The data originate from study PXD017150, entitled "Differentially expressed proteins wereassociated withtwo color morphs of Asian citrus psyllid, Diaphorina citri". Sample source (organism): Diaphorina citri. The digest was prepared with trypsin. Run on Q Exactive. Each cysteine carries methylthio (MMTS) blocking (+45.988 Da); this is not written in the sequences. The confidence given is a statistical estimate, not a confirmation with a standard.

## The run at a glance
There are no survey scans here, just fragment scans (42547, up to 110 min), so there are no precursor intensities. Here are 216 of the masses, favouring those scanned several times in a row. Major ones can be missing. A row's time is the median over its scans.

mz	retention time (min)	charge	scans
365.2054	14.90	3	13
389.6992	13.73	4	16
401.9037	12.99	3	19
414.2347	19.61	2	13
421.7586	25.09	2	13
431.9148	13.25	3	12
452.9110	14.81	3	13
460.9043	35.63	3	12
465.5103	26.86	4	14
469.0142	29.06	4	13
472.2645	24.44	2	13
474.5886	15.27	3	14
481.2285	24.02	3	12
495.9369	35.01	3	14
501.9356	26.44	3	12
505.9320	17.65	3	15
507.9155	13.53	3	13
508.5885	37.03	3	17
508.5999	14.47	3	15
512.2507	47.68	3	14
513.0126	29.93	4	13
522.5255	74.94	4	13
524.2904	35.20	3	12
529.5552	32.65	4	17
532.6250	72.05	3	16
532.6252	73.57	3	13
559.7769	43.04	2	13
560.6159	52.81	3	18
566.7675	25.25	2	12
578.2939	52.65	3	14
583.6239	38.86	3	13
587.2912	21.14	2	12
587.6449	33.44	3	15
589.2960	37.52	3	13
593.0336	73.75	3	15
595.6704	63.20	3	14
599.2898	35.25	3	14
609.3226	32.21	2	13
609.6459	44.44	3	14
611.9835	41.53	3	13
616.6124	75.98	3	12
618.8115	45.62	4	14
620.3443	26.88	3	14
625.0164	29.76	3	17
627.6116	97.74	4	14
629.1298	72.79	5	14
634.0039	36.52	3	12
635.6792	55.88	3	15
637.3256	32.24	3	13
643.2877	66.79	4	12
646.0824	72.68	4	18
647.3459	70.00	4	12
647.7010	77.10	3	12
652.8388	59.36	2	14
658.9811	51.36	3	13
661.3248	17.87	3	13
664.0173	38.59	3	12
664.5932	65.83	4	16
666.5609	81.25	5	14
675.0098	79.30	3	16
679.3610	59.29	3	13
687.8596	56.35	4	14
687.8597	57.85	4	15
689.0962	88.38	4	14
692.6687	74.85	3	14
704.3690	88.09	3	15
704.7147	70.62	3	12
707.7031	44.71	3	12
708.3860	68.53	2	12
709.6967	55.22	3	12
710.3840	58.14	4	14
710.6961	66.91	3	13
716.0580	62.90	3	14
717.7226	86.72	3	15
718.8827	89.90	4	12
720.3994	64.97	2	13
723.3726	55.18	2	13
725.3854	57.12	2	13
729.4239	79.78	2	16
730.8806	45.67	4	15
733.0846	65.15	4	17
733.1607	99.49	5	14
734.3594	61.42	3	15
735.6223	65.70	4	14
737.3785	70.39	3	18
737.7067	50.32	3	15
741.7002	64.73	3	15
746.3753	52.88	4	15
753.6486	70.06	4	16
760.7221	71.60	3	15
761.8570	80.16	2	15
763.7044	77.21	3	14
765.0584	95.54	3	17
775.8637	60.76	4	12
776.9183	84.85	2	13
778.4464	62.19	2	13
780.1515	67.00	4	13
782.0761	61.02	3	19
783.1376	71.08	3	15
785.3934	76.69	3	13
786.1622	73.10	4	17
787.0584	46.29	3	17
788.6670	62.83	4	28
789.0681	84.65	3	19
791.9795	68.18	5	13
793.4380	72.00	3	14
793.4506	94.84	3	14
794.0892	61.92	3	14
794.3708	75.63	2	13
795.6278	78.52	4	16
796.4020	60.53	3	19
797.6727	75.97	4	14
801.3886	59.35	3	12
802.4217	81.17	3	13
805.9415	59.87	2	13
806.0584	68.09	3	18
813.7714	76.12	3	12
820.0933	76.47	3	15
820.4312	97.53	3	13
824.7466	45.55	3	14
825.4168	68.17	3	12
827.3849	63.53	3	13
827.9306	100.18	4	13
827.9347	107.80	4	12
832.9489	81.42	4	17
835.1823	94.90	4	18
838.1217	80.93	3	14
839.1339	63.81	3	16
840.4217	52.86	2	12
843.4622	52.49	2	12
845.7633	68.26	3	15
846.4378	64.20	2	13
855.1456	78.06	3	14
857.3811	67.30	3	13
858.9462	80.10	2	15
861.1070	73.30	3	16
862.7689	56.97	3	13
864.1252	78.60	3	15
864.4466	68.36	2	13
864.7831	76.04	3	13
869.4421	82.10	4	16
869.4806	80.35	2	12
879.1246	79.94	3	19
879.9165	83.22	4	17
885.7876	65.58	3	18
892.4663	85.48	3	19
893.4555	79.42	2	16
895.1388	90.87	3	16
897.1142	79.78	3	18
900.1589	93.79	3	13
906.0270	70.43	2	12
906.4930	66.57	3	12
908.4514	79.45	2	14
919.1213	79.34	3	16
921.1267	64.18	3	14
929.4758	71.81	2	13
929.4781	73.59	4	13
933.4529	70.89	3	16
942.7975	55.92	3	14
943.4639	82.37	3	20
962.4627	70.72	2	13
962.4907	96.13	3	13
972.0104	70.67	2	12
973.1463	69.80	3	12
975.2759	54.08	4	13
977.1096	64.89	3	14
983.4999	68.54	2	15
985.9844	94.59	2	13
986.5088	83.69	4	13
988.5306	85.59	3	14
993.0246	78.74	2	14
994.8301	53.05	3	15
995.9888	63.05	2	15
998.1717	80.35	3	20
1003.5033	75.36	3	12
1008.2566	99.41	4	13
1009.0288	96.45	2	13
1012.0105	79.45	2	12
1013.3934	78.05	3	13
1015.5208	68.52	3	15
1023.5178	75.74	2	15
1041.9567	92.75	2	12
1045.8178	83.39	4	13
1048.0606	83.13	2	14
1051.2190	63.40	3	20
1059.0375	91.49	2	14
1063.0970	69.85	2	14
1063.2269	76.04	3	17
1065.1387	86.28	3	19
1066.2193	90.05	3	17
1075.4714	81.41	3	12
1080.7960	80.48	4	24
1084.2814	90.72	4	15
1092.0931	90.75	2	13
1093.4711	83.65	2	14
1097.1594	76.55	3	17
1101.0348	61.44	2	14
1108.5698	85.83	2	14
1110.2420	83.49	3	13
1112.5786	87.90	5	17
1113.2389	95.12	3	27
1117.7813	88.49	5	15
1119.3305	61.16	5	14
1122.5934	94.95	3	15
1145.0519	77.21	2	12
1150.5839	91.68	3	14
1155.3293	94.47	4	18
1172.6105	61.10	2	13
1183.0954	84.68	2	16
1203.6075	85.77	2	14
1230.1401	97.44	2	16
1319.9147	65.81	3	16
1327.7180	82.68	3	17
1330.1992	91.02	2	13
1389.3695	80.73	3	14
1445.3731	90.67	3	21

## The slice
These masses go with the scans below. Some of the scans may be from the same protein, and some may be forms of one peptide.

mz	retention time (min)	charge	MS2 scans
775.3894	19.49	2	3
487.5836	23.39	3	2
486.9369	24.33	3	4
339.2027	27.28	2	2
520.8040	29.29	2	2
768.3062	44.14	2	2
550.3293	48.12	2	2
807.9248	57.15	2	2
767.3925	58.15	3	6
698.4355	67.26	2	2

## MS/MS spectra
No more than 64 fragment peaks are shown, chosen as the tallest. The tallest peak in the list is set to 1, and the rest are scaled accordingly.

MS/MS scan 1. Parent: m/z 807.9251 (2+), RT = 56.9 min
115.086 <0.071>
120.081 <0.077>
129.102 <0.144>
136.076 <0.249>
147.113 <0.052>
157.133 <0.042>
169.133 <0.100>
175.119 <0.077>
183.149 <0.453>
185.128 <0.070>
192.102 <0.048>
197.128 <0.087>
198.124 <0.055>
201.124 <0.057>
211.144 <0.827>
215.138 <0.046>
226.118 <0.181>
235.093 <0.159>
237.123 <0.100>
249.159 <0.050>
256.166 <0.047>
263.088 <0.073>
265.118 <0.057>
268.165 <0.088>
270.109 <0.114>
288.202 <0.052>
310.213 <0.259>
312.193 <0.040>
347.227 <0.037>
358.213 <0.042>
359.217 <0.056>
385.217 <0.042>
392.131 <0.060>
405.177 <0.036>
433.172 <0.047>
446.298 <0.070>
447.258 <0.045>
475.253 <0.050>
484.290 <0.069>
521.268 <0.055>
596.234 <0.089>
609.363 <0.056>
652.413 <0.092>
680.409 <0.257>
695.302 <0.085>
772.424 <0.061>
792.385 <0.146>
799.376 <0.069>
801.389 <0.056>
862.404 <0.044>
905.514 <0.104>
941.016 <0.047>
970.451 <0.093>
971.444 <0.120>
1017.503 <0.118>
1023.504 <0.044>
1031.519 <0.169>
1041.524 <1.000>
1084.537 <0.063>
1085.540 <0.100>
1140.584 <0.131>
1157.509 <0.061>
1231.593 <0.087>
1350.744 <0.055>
Likeliest peptide: YTPLVPGDYYVSLK - 99%
From: Filamin-A (LOC103518042, A0A3Q0JBD9)
Annotation: 129.102 = y1-H2O, 136.076 = Imm-Y, 147.113 = y1, 237.123 = a2, 265.118 = b2, 270.109 = PGD internal, 310.213 = PLV internal, 312.193 = TPL internal, 347.227 = y3, 433.172 = PGDY internal, 446.298 = y4, 447.258 = a4, 475.253 = b4, 521.268 = y9++, 596.234 = PGDYY internal, 609.363 = y5, 695.302 = PGDYYV internal, 772.424 = y6, 1023.504 = y9-H2O, 1041.524 = y9, 1140.584 = y10, 1350.744 = y12

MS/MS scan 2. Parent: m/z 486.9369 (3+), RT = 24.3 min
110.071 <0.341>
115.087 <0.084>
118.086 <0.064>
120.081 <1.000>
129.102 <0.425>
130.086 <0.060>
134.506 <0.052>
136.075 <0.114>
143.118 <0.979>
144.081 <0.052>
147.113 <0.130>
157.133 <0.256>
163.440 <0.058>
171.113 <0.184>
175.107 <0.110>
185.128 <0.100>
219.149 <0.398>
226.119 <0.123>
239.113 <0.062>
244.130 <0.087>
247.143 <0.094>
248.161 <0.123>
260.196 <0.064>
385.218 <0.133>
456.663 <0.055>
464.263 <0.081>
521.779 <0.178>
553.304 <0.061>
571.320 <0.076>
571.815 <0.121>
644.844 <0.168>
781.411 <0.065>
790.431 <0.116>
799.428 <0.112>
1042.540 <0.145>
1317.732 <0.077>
Likeliest peptide: AVFVDKDSIVHTK - 99%
From: Uncharacterized protein LOC113465309 (LOC113465309, A0A3Q0IPQ3)
Annotation: 110.071 = Imm-H, 120.081 = Imm-F, 129.102 = y1-H2O, 130.086 = y1-NH3, 143.118 = a2, 147.113 = y1, 171.113 = b2, 219.149 = VF-CO internal, 239.113 = HT internal, 244.130 = DK internal, 247.143 = VF internal, 248.161 = y2, 385.218 = y3, 464.263 = y8++, 521.779 = y9++, 571.320 = y10++, 644.844 = y11++, 781.411 = y7-H2O, 799.428 = y7, 1042.540 = y9

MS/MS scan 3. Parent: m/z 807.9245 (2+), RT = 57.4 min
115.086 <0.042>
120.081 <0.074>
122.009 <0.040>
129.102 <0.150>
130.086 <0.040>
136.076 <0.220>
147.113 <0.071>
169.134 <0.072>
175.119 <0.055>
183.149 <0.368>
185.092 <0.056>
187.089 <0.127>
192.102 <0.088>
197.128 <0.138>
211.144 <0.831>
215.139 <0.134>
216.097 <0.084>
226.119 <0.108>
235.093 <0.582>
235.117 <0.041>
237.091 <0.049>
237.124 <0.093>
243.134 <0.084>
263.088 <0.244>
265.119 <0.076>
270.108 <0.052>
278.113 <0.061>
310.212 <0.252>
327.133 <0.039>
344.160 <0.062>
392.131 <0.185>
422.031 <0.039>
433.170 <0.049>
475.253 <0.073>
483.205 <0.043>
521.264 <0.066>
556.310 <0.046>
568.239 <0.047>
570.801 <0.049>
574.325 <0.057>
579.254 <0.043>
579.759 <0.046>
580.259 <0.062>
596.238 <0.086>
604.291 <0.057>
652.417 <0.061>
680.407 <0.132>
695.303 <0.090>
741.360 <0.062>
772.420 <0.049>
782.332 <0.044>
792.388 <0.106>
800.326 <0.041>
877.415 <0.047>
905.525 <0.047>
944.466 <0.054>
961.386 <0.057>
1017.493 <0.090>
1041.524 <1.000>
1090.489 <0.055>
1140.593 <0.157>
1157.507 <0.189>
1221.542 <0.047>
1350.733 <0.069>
The same precursor as scan 1. Recurring here: that scan's b2, b4, y1, y6, y9, y9++, y10 and y12.
Likeliest peptide: YTPLVPGDYYVSLK - 90%
From: Filamin-A (LOC103518042, A0A3Q0JBD9)
Annotation: 129.102 = y1-H2O, 130.086 = y1-NH3, 136.076 = Imm-Y, 147.113 = y1, 237.124 = a2, 265.119 = b2, 270.108 = PGD internal, 310.212 = PLV internal, 344.160 = b3-H2O, 433.170 = PGDY internal, 475.253 = b4, 521.264 = y9++, 556.310 = b5-H2O, 570.801 = y10++, 574.325 = b5, 596.238 = PGDYY internal, 695.303 = PGDYYV internal, 772.420 = y6, 944.466 = y8, 1041.524 = y9, 1140.593 = y10, 1350.733 = y12

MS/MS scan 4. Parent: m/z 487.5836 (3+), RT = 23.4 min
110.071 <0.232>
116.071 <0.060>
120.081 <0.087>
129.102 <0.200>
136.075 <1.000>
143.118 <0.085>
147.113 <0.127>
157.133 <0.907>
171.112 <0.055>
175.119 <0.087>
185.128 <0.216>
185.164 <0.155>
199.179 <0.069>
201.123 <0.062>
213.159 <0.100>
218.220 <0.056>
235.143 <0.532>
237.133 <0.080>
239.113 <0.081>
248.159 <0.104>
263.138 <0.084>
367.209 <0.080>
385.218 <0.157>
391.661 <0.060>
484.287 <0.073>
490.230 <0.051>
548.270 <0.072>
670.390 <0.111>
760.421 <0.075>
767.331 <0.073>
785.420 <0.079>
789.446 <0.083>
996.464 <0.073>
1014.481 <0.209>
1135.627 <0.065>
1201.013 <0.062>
Likeliest peptide: AIYVDNDSVVHTK - 99%
From: Uncharacterized protein LOC113465309 (LOC113465309, A0A3Q0IPQ3)
Annotation: 110.071 = Imm-H, 116.071 = y2-NH3++, 129.102 = y1-H2O, 136.075 = Imm-Y, 147.113 = y1, 157.133 = a2, 185.128 = b2, 235.143 = YV-CO internal, 237.133 = VH internal, 239.113 = HT internal, 248.159 = y2, 263.138 = YV internal, 367.209 = y3-H2O, 385.218 = y3, 484.287 = y4, 548.270 = y10-H2O++, 670.390 = y6, 785.420 = y7, 996.464 = y9-H2O, 1014.481 = y9

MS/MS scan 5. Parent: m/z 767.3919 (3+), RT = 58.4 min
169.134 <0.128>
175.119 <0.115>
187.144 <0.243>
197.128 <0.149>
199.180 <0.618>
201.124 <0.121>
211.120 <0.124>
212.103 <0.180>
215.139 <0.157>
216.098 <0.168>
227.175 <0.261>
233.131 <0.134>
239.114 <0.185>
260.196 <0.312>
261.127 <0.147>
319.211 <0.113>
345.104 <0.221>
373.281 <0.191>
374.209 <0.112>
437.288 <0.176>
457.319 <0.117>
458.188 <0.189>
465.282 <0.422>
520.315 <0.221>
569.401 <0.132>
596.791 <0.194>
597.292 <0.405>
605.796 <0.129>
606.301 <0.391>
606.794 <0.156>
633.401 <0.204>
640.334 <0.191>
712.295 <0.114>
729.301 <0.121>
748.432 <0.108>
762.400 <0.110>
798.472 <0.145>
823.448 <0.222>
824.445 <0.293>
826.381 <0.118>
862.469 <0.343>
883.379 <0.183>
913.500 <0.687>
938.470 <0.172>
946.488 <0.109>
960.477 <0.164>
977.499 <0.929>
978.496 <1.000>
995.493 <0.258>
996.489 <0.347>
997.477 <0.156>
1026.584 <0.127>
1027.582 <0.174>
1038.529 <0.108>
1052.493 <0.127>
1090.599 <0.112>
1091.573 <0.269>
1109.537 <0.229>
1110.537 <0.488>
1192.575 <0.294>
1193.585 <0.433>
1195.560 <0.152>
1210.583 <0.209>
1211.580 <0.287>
Likeliest peptide: none found

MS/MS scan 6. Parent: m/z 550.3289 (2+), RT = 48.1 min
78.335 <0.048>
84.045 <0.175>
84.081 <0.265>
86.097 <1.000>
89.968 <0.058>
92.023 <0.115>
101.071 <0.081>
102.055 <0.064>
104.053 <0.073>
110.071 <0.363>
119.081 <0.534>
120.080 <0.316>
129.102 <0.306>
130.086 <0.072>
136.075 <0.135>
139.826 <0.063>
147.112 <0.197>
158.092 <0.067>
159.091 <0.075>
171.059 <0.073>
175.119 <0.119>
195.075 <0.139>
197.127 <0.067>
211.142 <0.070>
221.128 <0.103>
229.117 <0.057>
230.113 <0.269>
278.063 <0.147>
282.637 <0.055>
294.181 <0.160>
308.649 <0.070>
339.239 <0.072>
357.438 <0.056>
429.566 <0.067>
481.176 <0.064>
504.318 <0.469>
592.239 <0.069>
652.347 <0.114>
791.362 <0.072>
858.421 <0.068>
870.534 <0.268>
Likeliest peptide: TQGPVIPIFK - 90%
From: Filamin-A (LOC103518042, A0A3Q0JBD9)
Annotation: 84.045 = Imm-Q-NH3, 84.081 = Imm-K-NH3, 86.097 = Imm-L/I, 101.071 = Imm-Q, 120.080 = Imm-F, 129.102 = y1-H2O, 130.086 = y1-NH3, 147.112 = y1, 197.127 = PV internal, 211.142 = IP internal, 230.113 = b2, 294.181 = y2, 504.318 = y4, 870.534 = y8

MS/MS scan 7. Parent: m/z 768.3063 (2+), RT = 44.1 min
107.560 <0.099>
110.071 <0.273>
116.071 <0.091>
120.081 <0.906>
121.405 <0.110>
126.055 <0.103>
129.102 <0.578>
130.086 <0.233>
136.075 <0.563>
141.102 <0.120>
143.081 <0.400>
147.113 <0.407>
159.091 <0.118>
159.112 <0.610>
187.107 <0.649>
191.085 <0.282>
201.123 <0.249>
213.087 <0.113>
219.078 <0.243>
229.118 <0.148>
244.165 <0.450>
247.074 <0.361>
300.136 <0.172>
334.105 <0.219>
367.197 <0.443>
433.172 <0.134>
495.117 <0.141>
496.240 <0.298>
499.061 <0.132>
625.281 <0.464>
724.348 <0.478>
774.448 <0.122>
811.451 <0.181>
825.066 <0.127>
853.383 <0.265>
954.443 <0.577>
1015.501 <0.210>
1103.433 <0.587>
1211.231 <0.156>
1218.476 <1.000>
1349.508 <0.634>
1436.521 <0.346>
Likeliest peptide: VSMDCTEVEEGYK - 99%
From: Filamin-A (LOC103518042, A0A3Q0JBD9)
Annotation: 129.102 = y1-H2O, 130.086 = y1-NH3, 136.075 = Imm-Y, 147.113 = y1, 159.112 = a2, 187.107 = b2, 191.085 = SM-CO internal, 201.123 = EV-CO internal, 219.078 = SM internal, 229.118 = EV internal, 247.074 = MD internal, 300.136 = b3-H2O, 334.105 = SMD internal, 367.197 = y3, 433.172 = b4, 495.117 = DCTE internal, 496.240 = y4, 625.281 = y5, 724.348 = y6, 853.383 = y7, 954.443 = y8, 1103.433 = y9, 1218.476 = y10, 1349.508 = y11, 1436.521 = y12

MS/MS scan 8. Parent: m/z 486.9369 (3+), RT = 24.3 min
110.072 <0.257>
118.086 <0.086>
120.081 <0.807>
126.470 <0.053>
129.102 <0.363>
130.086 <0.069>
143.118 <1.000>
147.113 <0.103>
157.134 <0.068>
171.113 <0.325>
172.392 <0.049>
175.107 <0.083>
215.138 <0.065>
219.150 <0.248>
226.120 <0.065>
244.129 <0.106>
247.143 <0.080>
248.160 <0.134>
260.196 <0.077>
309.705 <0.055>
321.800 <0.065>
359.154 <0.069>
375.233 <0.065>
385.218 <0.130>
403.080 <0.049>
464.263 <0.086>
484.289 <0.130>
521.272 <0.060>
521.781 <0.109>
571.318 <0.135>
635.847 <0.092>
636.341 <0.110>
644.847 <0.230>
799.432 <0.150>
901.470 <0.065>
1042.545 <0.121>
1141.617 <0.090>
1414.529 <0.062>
The same precursor as scan 2 and at about the same time. Shared peaks include that scan's y2, y3, y7, y8++, y9, y9++, y10++ and y11++.
Likeliest peptide: AVFVDKDSIVHTK - 99%
From: Uncharacterized protein LOC113465309 (LOC113465309, A0A3Q0IPQ3)
Annotation: 110.072 = Imm-H, 120.081 = Imm-F, 129.102 = y1-H2O, 130.086 = y1-NH3, 143.118 = a2, 147.113 = y1, 171.113 = b2, 219.150 = VF-CO internal, 244.129 = DK internal, 247.143 = VF internal, 248.160 = y2, 359.154 = DKD internal, 385.218 = y3, 464.263 = y8++, 484.289 = y4, 521.781 = y9++, 571.318 = y10++, 635.847 = y11-H2O++, 636.341 = y11-NH3++, 644.847 = y11++, 799.432 = y7, 1042.545 = y9, 1141.617 = y10

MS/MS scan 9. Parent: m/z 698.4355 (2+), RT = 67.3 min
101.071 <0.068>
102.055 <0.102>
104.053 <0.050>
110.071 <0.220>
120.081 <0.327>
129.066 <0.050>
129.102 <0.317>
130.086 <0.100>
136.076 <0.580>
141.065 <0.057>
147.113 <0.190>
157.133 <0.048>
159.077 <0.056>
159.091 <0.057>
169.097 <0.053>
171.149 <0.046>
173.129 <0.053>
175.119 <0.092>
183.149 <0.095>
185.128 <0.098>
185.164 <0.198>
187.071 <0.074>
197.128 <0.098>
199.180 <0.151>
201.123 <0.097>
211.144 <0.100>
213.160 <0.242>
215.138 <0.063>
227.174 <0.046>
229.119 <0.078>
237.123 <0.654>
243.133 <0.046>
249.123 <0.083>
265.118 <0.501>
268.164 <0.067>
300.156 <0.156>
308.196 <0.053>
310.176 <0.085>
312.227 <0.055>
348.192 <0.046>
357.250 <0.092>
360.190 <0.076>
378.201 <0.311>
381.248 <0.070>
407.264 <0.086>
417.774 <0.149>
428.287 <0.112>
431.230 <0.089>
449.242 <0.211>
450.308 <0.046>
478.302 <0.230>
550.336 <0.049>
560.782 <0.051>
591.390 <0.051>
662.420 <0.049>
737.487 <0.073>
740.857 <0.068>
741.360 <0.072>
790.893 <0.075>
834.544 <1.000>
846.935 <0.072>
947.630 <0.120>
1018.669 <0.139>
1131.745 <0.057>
Likeliest peptide: TYLALPPLVAPLK - 99%
From: Glycine--tRNA ligase (LOC103510580, A0A3Q0IVX0)
Annotation: 129.102 = y1-H2O, 130.086 = y1-NH3, 136.076 = Imm-Y, 147.113 = y1, 157.133 = LA-CO internal, 169.097 = AP internal, 183.149 = LP-CO internal, 185.128 = LA internal, 185.164 = LV-CO internal, 211.144 = LP internal, 213.160 = LV internal, 237.123 = a2, 265.118 = b2, 268.164 = VAP internal, 308.196 = LPP internal, 348.192 = YLA internal, 357.250 = y3, 360.190 = b3-H2O, 378.201 = b3, 381.248 = PLVA internal, 407.264 = PPLV internal, 417.774 = y8++, 428.287 = y4, 431.230 = b4-H2O, 449.242 = b4, 478.302 = PPLVA internal, 591.390 = PLVAPL internal, 737.487 = y7, 834.544 = y8, 947.630 = y9, 1018.669 = y10, 1131.745 = y11

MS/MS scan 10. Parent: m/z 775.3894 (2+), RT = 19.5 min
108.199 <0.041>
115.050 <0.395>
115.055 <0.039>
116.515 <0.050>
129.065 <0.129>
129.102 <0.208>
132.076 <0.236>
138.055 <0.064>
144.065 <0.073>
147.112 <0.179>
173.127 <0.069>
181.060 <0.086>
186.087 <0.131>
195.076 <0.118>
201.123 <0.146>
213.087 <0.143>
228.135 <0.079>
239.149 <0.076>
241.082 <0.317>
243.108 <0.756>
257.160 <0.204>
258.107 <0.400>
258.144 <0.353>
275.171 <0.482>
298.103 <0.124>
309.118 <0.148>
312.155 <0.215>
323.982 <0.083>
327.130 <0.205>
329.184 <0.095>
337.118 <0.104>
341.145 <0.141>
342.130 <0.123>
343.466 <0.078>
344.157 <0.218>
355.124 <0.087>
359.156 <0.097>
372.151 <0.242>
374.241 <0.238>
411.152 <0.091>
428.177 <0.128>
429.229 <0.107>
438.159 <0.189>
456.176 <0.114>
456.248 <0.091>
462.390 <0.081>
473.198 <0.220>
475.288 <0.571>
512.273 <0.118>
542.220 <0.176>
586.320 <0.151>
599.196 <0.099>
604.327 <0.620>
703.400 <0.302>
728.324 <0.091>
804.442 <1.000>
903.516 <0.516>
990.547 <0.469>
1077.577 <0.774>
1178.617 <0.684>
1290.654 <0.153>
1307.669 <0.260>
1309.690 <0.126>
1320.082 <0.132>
Likeliest peptide: GGQETSSVTVETVQK - 99%
From: Filamin-A (LOC103518042, A0A3Q0JBD9)
Annotation: 115.050 = b2, 129.102 = y1-H2O, 147.112 = y1, 173.127 = VT-CO internal, 186.087 = GQ internal, 201.123 = VT internal, 228.135 = VQ internal, 243.108 = b3, 257.160 = y2-H2O, 258.107 = QE internal, 258.144 = y2-NH3, 275.171 = y2, 329.184 = TVQ internal, 341.145 = QET-H2O internal, 344.157 = a4, 355.124 = b4-NH3, 359.156 = QET internal, 372.151 = b4, 374.241 = y3, 456.176 = b5-NH3, 473.198 = b5, 475.288 = y4, 542.220 = b6-H2O, 586.320 = y5-H2O, 604.327 = y5, 703.400 = y6, 728.324 = b8-H2O, 804.442 = y7, 903.516 = y8, 990.547 = y9, 1077.577 = y10, 1178.617 = y11, 1290.654 = y12-NH3, 1307.669 = y12

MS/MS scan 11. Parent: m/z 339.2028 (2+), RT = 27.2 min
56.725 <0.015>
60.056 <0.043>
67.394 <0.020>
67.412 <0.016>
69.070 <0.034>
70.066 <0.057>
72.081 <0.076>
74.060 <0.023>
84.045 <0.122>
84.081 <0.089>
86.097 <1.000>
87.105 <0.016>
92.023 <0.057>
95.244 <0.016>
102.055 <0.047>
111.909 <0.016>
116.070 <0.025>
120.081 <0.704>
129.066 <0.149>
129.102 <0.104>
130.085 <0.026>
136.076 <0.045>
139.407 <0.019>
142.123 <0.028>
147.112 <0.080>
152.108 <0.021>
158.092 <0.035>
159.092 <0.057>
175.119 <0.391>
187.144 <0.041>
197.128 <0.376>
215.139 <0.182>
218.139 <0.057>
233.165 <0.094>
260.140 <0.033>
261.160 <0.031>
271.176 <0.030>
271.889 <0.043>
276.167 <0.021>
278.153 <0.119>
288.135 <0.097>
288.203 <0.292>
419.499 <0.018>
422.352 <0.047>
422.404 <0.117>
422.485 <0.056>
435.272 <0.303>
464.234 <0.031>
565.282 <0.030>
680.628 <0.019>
Likeliest peptide: no peptide assigned

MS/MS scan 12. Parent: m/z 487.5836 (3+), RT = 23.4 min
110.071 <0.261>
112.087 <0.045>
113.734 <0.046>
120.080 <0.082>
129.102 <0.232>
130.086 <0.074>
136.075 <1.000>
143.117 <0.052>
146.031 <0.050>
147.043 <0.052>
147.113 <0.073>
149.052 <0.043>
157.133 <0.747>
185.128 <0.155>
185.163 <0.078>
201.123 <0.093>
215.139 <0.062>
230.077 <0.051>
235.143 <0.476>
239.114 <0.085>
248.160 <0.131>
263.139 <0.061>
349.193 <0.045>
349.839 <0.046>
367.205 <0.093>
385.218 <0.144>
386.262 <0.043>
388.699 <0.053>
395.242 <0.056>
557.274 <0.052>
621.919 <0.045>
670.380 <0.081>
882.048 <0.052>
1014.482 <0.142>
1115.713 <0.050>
Same precursor as scan 4 and at about the same time. Recurring here: scan 4's b2, y1, y2, y3, y6 and y9.
Likeliest peptide: AIYVDNDSVVHTK - 99%
From: Uncharacterized protein LOC113465309 (LOC113465309, A0A3Q0IPQ3)
Annotation: 110.071 = Imm-H, 129.102 = y1-H2O, 130.086 = y1-NH3, 136.075 = Imm-Y, 147.113 = y1, 157.133 = a2, 185.128 = b2, 230.077 = DN internal, 235.143 = YV-CO internal, 239.114 = HT internal, 248.160 = y2, 263.139 = YV internal, 367.205 = y3-H2O, 385.218 = y3, 557.274 = y10++, 670.380 = y6, 1014.482 = y9

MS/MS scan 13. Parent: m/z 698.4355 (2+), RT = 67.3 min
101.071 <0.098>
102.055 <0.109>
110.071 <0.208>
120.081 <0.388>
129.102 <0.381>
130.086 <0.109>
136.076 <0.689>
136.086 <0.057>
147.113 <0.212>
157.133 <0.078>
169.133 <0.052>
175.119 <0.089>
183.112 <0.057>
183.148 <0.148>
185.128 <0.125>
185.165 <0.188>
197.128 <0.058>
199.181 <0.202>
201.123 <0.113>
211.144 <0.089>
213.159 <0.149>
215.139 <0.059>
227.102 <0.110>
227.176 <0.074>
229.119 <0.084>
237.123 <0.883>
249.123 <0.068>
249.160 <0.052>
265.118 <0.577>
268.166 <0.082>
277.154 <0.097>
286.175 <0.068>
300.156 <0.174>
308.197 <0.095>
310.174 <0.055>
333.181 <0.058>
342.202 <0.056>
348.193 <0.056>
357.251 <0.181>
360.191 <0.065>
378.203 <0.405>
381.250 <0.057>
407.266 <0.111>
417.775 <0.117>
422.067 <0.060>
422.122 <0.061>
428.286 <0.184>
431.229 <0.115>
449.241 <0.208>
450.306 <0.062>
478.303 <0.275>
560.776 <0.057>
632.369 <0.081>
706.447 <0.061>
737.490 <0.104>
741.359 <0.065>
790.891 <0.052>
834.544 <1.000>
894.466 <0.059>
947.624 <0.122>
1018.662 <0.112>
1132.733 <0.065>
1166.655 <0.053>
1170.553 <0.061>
Same precursor as scan 9 and at about the same time. The peaks in common include scan 9's y1, y3, y4, y7, y8, y8++, y9 and y10.
Likeliest peptide: TYLALPPLVAPLK - 99%
From: Glycine--tRNA ligase (LOC103510580, A0A3Q0IVX0)
Annotation: 129.102 = y1-H2O, 130.086 = y1-NH3, 136.076 = Imm-Y, 147.113 = y1, 157.133 = LA-CO internal, 183.148 = LP-CO internal, 185.128 = LA internal, 185.165 = LV-CO internal, 211.144 = LP internal, 213.159 = LV internal, 237.123 = a2, 249.160 = YL-CO internal, 265.118 = b2, 268.166 = VAP internal, 277.154 = YL internal, 308.197 = LPP internal, 348.193 = YLA internal, 357.251 = y3, 360.191 = b3-H2O, 378.203 = b3, 381.250 = PLVA internal, 407.266 = PPLV internal, 417.775 = y8++, 428.286 = y4, 431.229 = b4-H2O, 449.241 = b4, 478.303 = PPLVA internal, 737.490 = y7, 834.544 = y8, 947.624 = y9, 1018.662 = y10

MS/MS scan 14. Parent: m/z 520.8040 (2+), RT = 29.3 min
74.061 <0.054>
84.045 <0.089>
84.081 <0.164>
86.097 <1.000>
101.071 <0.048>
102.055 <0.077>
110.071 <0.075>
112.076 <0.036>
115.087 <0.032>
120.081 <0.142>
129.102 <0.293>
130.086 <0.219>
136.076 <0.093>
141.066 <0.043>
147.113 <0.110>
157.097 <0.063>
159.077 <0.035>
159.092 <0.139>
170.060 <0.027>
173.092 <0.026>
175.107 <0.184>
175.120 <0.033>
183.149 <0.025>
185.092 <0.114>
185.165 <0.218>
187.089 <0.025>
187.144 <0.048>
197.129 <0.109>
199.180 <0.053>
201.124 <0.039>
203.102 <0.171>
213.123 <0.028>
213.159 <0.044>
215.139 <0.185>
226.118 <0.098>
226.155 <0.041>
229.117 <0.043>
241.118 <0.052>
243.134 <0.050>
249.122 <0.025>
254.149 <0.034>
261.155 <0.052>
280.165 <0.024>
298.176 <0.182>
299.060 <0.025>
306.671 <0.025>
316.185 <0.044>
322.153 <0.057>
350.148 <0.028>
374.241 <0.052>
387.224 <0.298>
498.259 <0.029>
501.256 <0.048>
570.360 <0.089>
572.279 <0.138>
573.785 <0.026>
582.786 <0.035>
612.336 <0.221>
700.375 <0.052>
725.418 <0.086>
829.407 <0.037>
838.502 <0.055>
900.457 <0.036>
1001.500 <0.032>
Likeliest peptide: EIVEPVLNK - 98%
From: Glycine--tRNA ligase (LOC103510580, A0A3Q0IVX0)
Annotation: 84.045 = Imm-E-H2O, 84.081 = Imm-K-NH3, 86.097 = Imm-L/I, 102.055 = a1, 129.102 = y1-H2O, 130.086 = y1-NH3, 147.113 = y1, 215.139 = a2, 243.134 = b2, 261.155 = y2, 374.241 = y3, 570.360 = y5

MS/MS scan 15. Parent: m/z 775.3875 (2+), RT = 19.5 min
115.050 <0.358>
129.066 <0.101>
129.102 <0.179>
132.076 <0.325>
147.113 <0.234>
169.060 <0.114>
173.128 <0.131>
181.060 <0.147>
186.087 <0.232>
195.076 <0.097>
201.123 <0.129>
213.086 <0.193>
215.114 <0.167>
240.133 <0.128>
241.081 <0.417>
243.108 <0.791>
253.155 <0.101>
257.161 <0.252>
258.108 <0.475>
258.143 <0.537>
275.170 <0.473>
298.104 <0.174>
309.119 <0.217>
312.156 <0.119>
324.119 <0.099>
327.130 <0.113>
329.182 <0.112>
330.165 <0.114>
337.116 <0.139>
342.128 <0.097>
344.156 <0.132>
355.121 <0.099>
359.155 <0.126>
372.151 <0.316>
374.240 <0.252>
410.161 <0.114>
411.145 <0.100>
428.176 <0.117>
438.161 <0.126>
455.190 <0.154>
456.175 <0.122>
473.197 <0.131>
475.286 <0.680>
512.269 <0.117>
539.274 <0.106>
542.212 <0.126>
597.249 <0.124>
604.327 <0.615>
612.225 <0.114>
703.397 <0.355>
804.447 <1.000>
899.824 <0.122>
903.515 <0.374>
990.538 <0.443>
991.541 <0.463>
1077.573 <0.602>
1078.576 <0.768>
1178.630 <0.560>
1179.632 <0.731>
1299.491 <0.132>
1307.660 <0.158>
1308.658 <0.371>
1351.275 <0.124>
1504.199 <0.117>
The same precursor as scan 10 and at about the same time. Recurring here: scan 10's y5, y6, y7, y8, y9, y10, y11 and y12.
Likeliest peptide: GGQETSSVTVETVQK - 99%
From: Filamin-A (LOC103518042, A0A3Q0JBD9)
Annotation: 115.050 = b2, 129.102 = y1-H2O, 147.113 = y1, 173.128 = VT-CO internal, 186.087 = GQ internal, 201.123 = VT internal, 215.114 = a3, 243.108 = b3, 257.161 = y2-H2O, 258.108 = QE internal, 258.143 = y2-NH3, 275.170 = y2, 312.156 = TVE-H2O internal, 329.182 = TVQ internal, 330.165 = TVE internal, 344.156 = a4, 355.121 = b4-NH3, 359.155 = QET internal, 372.151 = b4, 374.240 = y3, 455.190 = b5-H2O, 456.175 = b5-NH3, 473.197 = b5, 475.286 = y4, 542.212 = b6-H2O, 604.327 = y5, 703.397 = y6, 804.447 = y7, 903.515 = y8, 990.538 = y9, 991.541 = y9 M+1, 1077.573 = y10, 1078.576 = y10 M+1, 1178.630 = y11, 1179.632 = y11 M+1, 1307.660 = y12

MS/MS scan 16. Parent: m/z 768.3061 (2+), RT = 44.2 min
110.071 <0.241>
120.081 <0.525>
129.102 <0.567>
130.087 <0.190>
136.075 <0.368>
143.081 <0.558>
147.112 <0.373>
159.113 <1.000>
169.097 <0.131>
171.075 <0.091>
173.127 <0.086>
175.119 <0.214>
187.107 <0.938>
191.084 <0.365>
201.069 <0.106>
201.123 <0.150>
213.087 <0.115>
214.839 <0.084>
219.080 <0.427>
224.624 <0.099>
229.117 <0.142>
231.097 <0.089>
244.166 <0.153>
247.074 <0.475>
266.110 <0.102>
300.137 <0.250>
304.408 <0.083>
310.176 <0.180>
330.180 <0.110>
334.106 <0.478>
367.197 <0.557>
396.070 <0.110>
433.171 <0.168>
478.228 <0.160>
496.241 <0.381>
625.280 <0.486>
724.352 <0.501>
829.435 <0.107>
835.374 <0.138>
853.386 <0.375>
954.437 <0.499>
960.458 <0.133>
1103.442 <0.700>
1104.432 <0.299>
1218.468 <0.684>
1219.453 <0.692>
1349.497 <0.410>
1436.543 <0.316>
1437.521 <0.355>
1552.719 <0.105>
The same precursor as scan 7 and at about the same time. Recurring here: scan 7's y5, y6, y7, y8, y9, y10, y11 and y12.
Likeliest peptide: VSMDCTEVEEGYK - 99%
From: Filamin-A (LOC103518042, A0A3Q0JBD9)
Annotation: 129.102 = y1-H2O, 130.087 = y1-NH3, 136.075 = Imm-Y, 147.112 = y1, 159.113 = a2, 169.097 = b2-H2O, 187.107 = b2, 191.084 = SM-CO internal, 201.069 = SM-H2O internal, 201.123 = EV-CO internal, 213.087 = TE-H2O internal, 219.080 = SM internal, 229.117 = EV internal, 231.097 = TE internal, 247.074 = MD internal, 300.137 = b3-H2O, 310.176 = y2, 334.106 = SMD internal, 367.197 = y3, 396.070 = MDC internal, 433.171 = b4, 478.228 = y4-H2O, 496.241 = y4, 625.280 = y5, 724.352 = y6, 835.374 = y7-H2O, 853.386 = y7, 954.437 = y8, 1103.442 = y9, 1218.468 = y10, 1349.497 = y11, 1436.543 = y12

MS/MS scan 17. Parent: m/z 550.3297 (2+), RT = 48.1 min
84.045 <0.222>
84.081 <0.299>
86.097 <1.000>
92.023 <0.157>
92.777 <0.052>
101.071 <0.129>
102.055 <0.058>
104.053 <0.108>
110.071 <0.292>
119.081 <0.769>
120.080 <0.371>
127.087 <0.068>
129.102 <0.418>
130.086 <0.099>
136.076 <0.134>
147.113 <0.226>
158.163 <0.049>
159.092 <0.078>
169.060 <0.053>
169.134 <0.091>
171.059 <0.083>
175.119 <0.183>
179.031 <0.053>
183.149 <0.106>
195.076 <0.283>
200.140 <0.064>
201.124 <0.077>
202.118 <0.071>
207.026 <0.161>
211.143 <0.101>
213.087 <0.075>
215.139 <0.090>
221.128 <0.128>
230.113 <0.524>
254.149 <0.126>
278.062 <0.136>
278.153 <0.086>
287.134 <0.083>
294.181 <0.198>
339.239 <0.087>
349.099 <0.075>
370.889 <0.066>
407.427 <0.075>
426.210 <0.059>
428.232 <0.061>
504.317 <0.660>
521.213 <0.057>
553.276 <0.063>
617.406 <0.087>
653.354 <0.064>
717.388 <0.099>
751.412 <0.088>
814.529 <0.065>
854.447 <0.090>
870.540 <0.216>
The same precursor as scan 6 and at about the same time. Recurring here: scan 6's b2, y1, y2, y4 and y8.
Likeliest peptide: TQGPVIPIFK - 99%
From: Filamin-A (LOC103518042, A0A3Q0JBD9)
Annotation: 84.045 = Imm-Q-NH3, 84.081 = Imm-K-NH3, 86.097 = Imm-L/I, 101.071 = Imm-Q, 120.080 = Imm-F, 129.102 = y1-H2O, 130.086 = y1-NH3, 147.113 = y1, 202.118 = a2, 213.087 = b2-NH3, 230.113 = b2, 254.149 = GPV internal, 287.134 = b3, 294.181 = y2, 504.317 = y4, 617.406 = y5, 870.540 = y8

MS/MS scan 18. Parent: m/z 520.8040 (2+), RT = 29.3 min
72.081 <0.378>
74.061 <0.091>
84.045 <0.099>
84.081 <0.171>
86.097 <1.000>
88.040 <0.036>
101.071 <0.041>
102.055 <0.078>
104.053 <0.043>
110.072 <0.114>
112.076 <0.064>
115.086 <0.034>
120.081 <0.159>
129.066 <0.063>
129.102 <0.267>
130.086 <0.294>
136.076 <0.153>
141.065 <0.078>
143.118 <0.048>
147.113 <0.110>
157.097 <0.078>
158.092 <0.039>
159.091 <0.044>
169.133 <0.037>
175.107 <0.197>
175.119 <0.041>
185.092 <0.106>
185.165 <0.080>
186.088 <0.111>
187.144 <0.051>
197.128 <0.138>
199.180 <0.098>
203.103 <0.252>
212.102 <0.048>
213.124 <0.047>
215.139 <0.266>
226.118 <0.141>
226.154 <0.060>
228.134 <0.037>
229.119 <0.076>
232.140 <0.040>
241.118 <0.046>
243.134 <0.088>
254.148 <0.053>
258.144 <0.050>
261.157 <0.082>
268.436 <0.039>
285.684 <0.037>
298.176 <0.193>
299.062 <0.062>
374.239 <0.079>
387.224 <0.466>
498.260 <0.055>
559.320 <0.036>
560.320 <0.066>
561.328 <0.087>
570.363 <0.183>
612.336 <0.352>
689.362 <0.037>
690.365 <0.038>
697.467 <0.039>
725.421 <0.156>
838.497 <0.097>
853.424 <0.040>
Same precursor as scan 14 and at about the same time. Shared peaks include scan 14's b2, y1, y2, y3 and y5.
Likeliest peptide: EIVEPVLNK - 95%
From: Glycine--tRNA ligase (LOC103510580, A0A3Q0IVX0)
Annotation: 72.081 = Imm-V, 84.045 = Imm-E-H2O, 84.081 = Imm-K-NH3, 86.097 = Imm-L/I, 102.055 = a1, 129.102 = y1-H2O, 130.086 = y1-NH3, 147.113 = y1, 215.139 = a2, 243.134 = b2, 261.157 = y2, 285.684 = y5++, 374.239 = y3, 570.363 = y5

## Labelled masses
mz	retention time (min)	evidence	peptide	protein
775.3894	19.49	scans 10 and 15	GGQETSSVTVETVQK	Filamin-A (A0A3Q0JBD9)
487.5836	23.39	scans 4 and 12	AIYVDNDSVVHTK	Uncharacterized protein LOC113465309 (A0A3Q0IPQ3)
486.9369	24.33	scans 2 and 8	AVFVDKDSIVHTK	Uncharacterized protein LOC113465309 (A0A3Q0IPQ3)
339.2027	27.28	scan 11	unknown	-
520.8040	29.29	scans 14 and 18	EIVEPVLNK	Glycine--tRNA ligase (A0A3Q0IVX0)
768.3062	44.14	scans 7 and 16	VSMDCTEVEEGYK	Filamin-A (A0A3Q0JBD9)
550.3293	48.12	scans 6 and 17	TQGPVIPIFK	Filamin-A (A0A3Q0JBD9)
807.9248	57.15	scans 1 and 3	YTPLVPGDYYVSLK	Filamin-A (A0A3Q0JBD9)
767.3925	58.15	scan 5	unknown	-
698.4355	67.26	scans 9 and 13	TYLALPPLVAPLK	Glycine--tRNA ligase (A0A3Q0IVX0)

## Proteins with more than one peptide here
- Scans 1, 3, 6, 7, 10, 15, 16 and 17: 4 peptides of Filamin-A (LOC103518042, A0A3Q0JBD9). These scans cover residues 443-455, 458-471, 495-509 and 515-524 of its 616 residues.
- Scans 2, 4, 8 and 12: 2 peptides of Uncharacterized protein LOC113465309 (LOC113465309, A0A3Q0IPQ3). These scans cover residues 52-64 and 94-106 of its 627 residues.
- Scans 9, 13, 14 and 18: 2 peptides of Glycine--tRNA ligase (LOC103510580, A0A3Q0IVX0). These scans cover residues 489-497 and 599-611 of its 728 residues.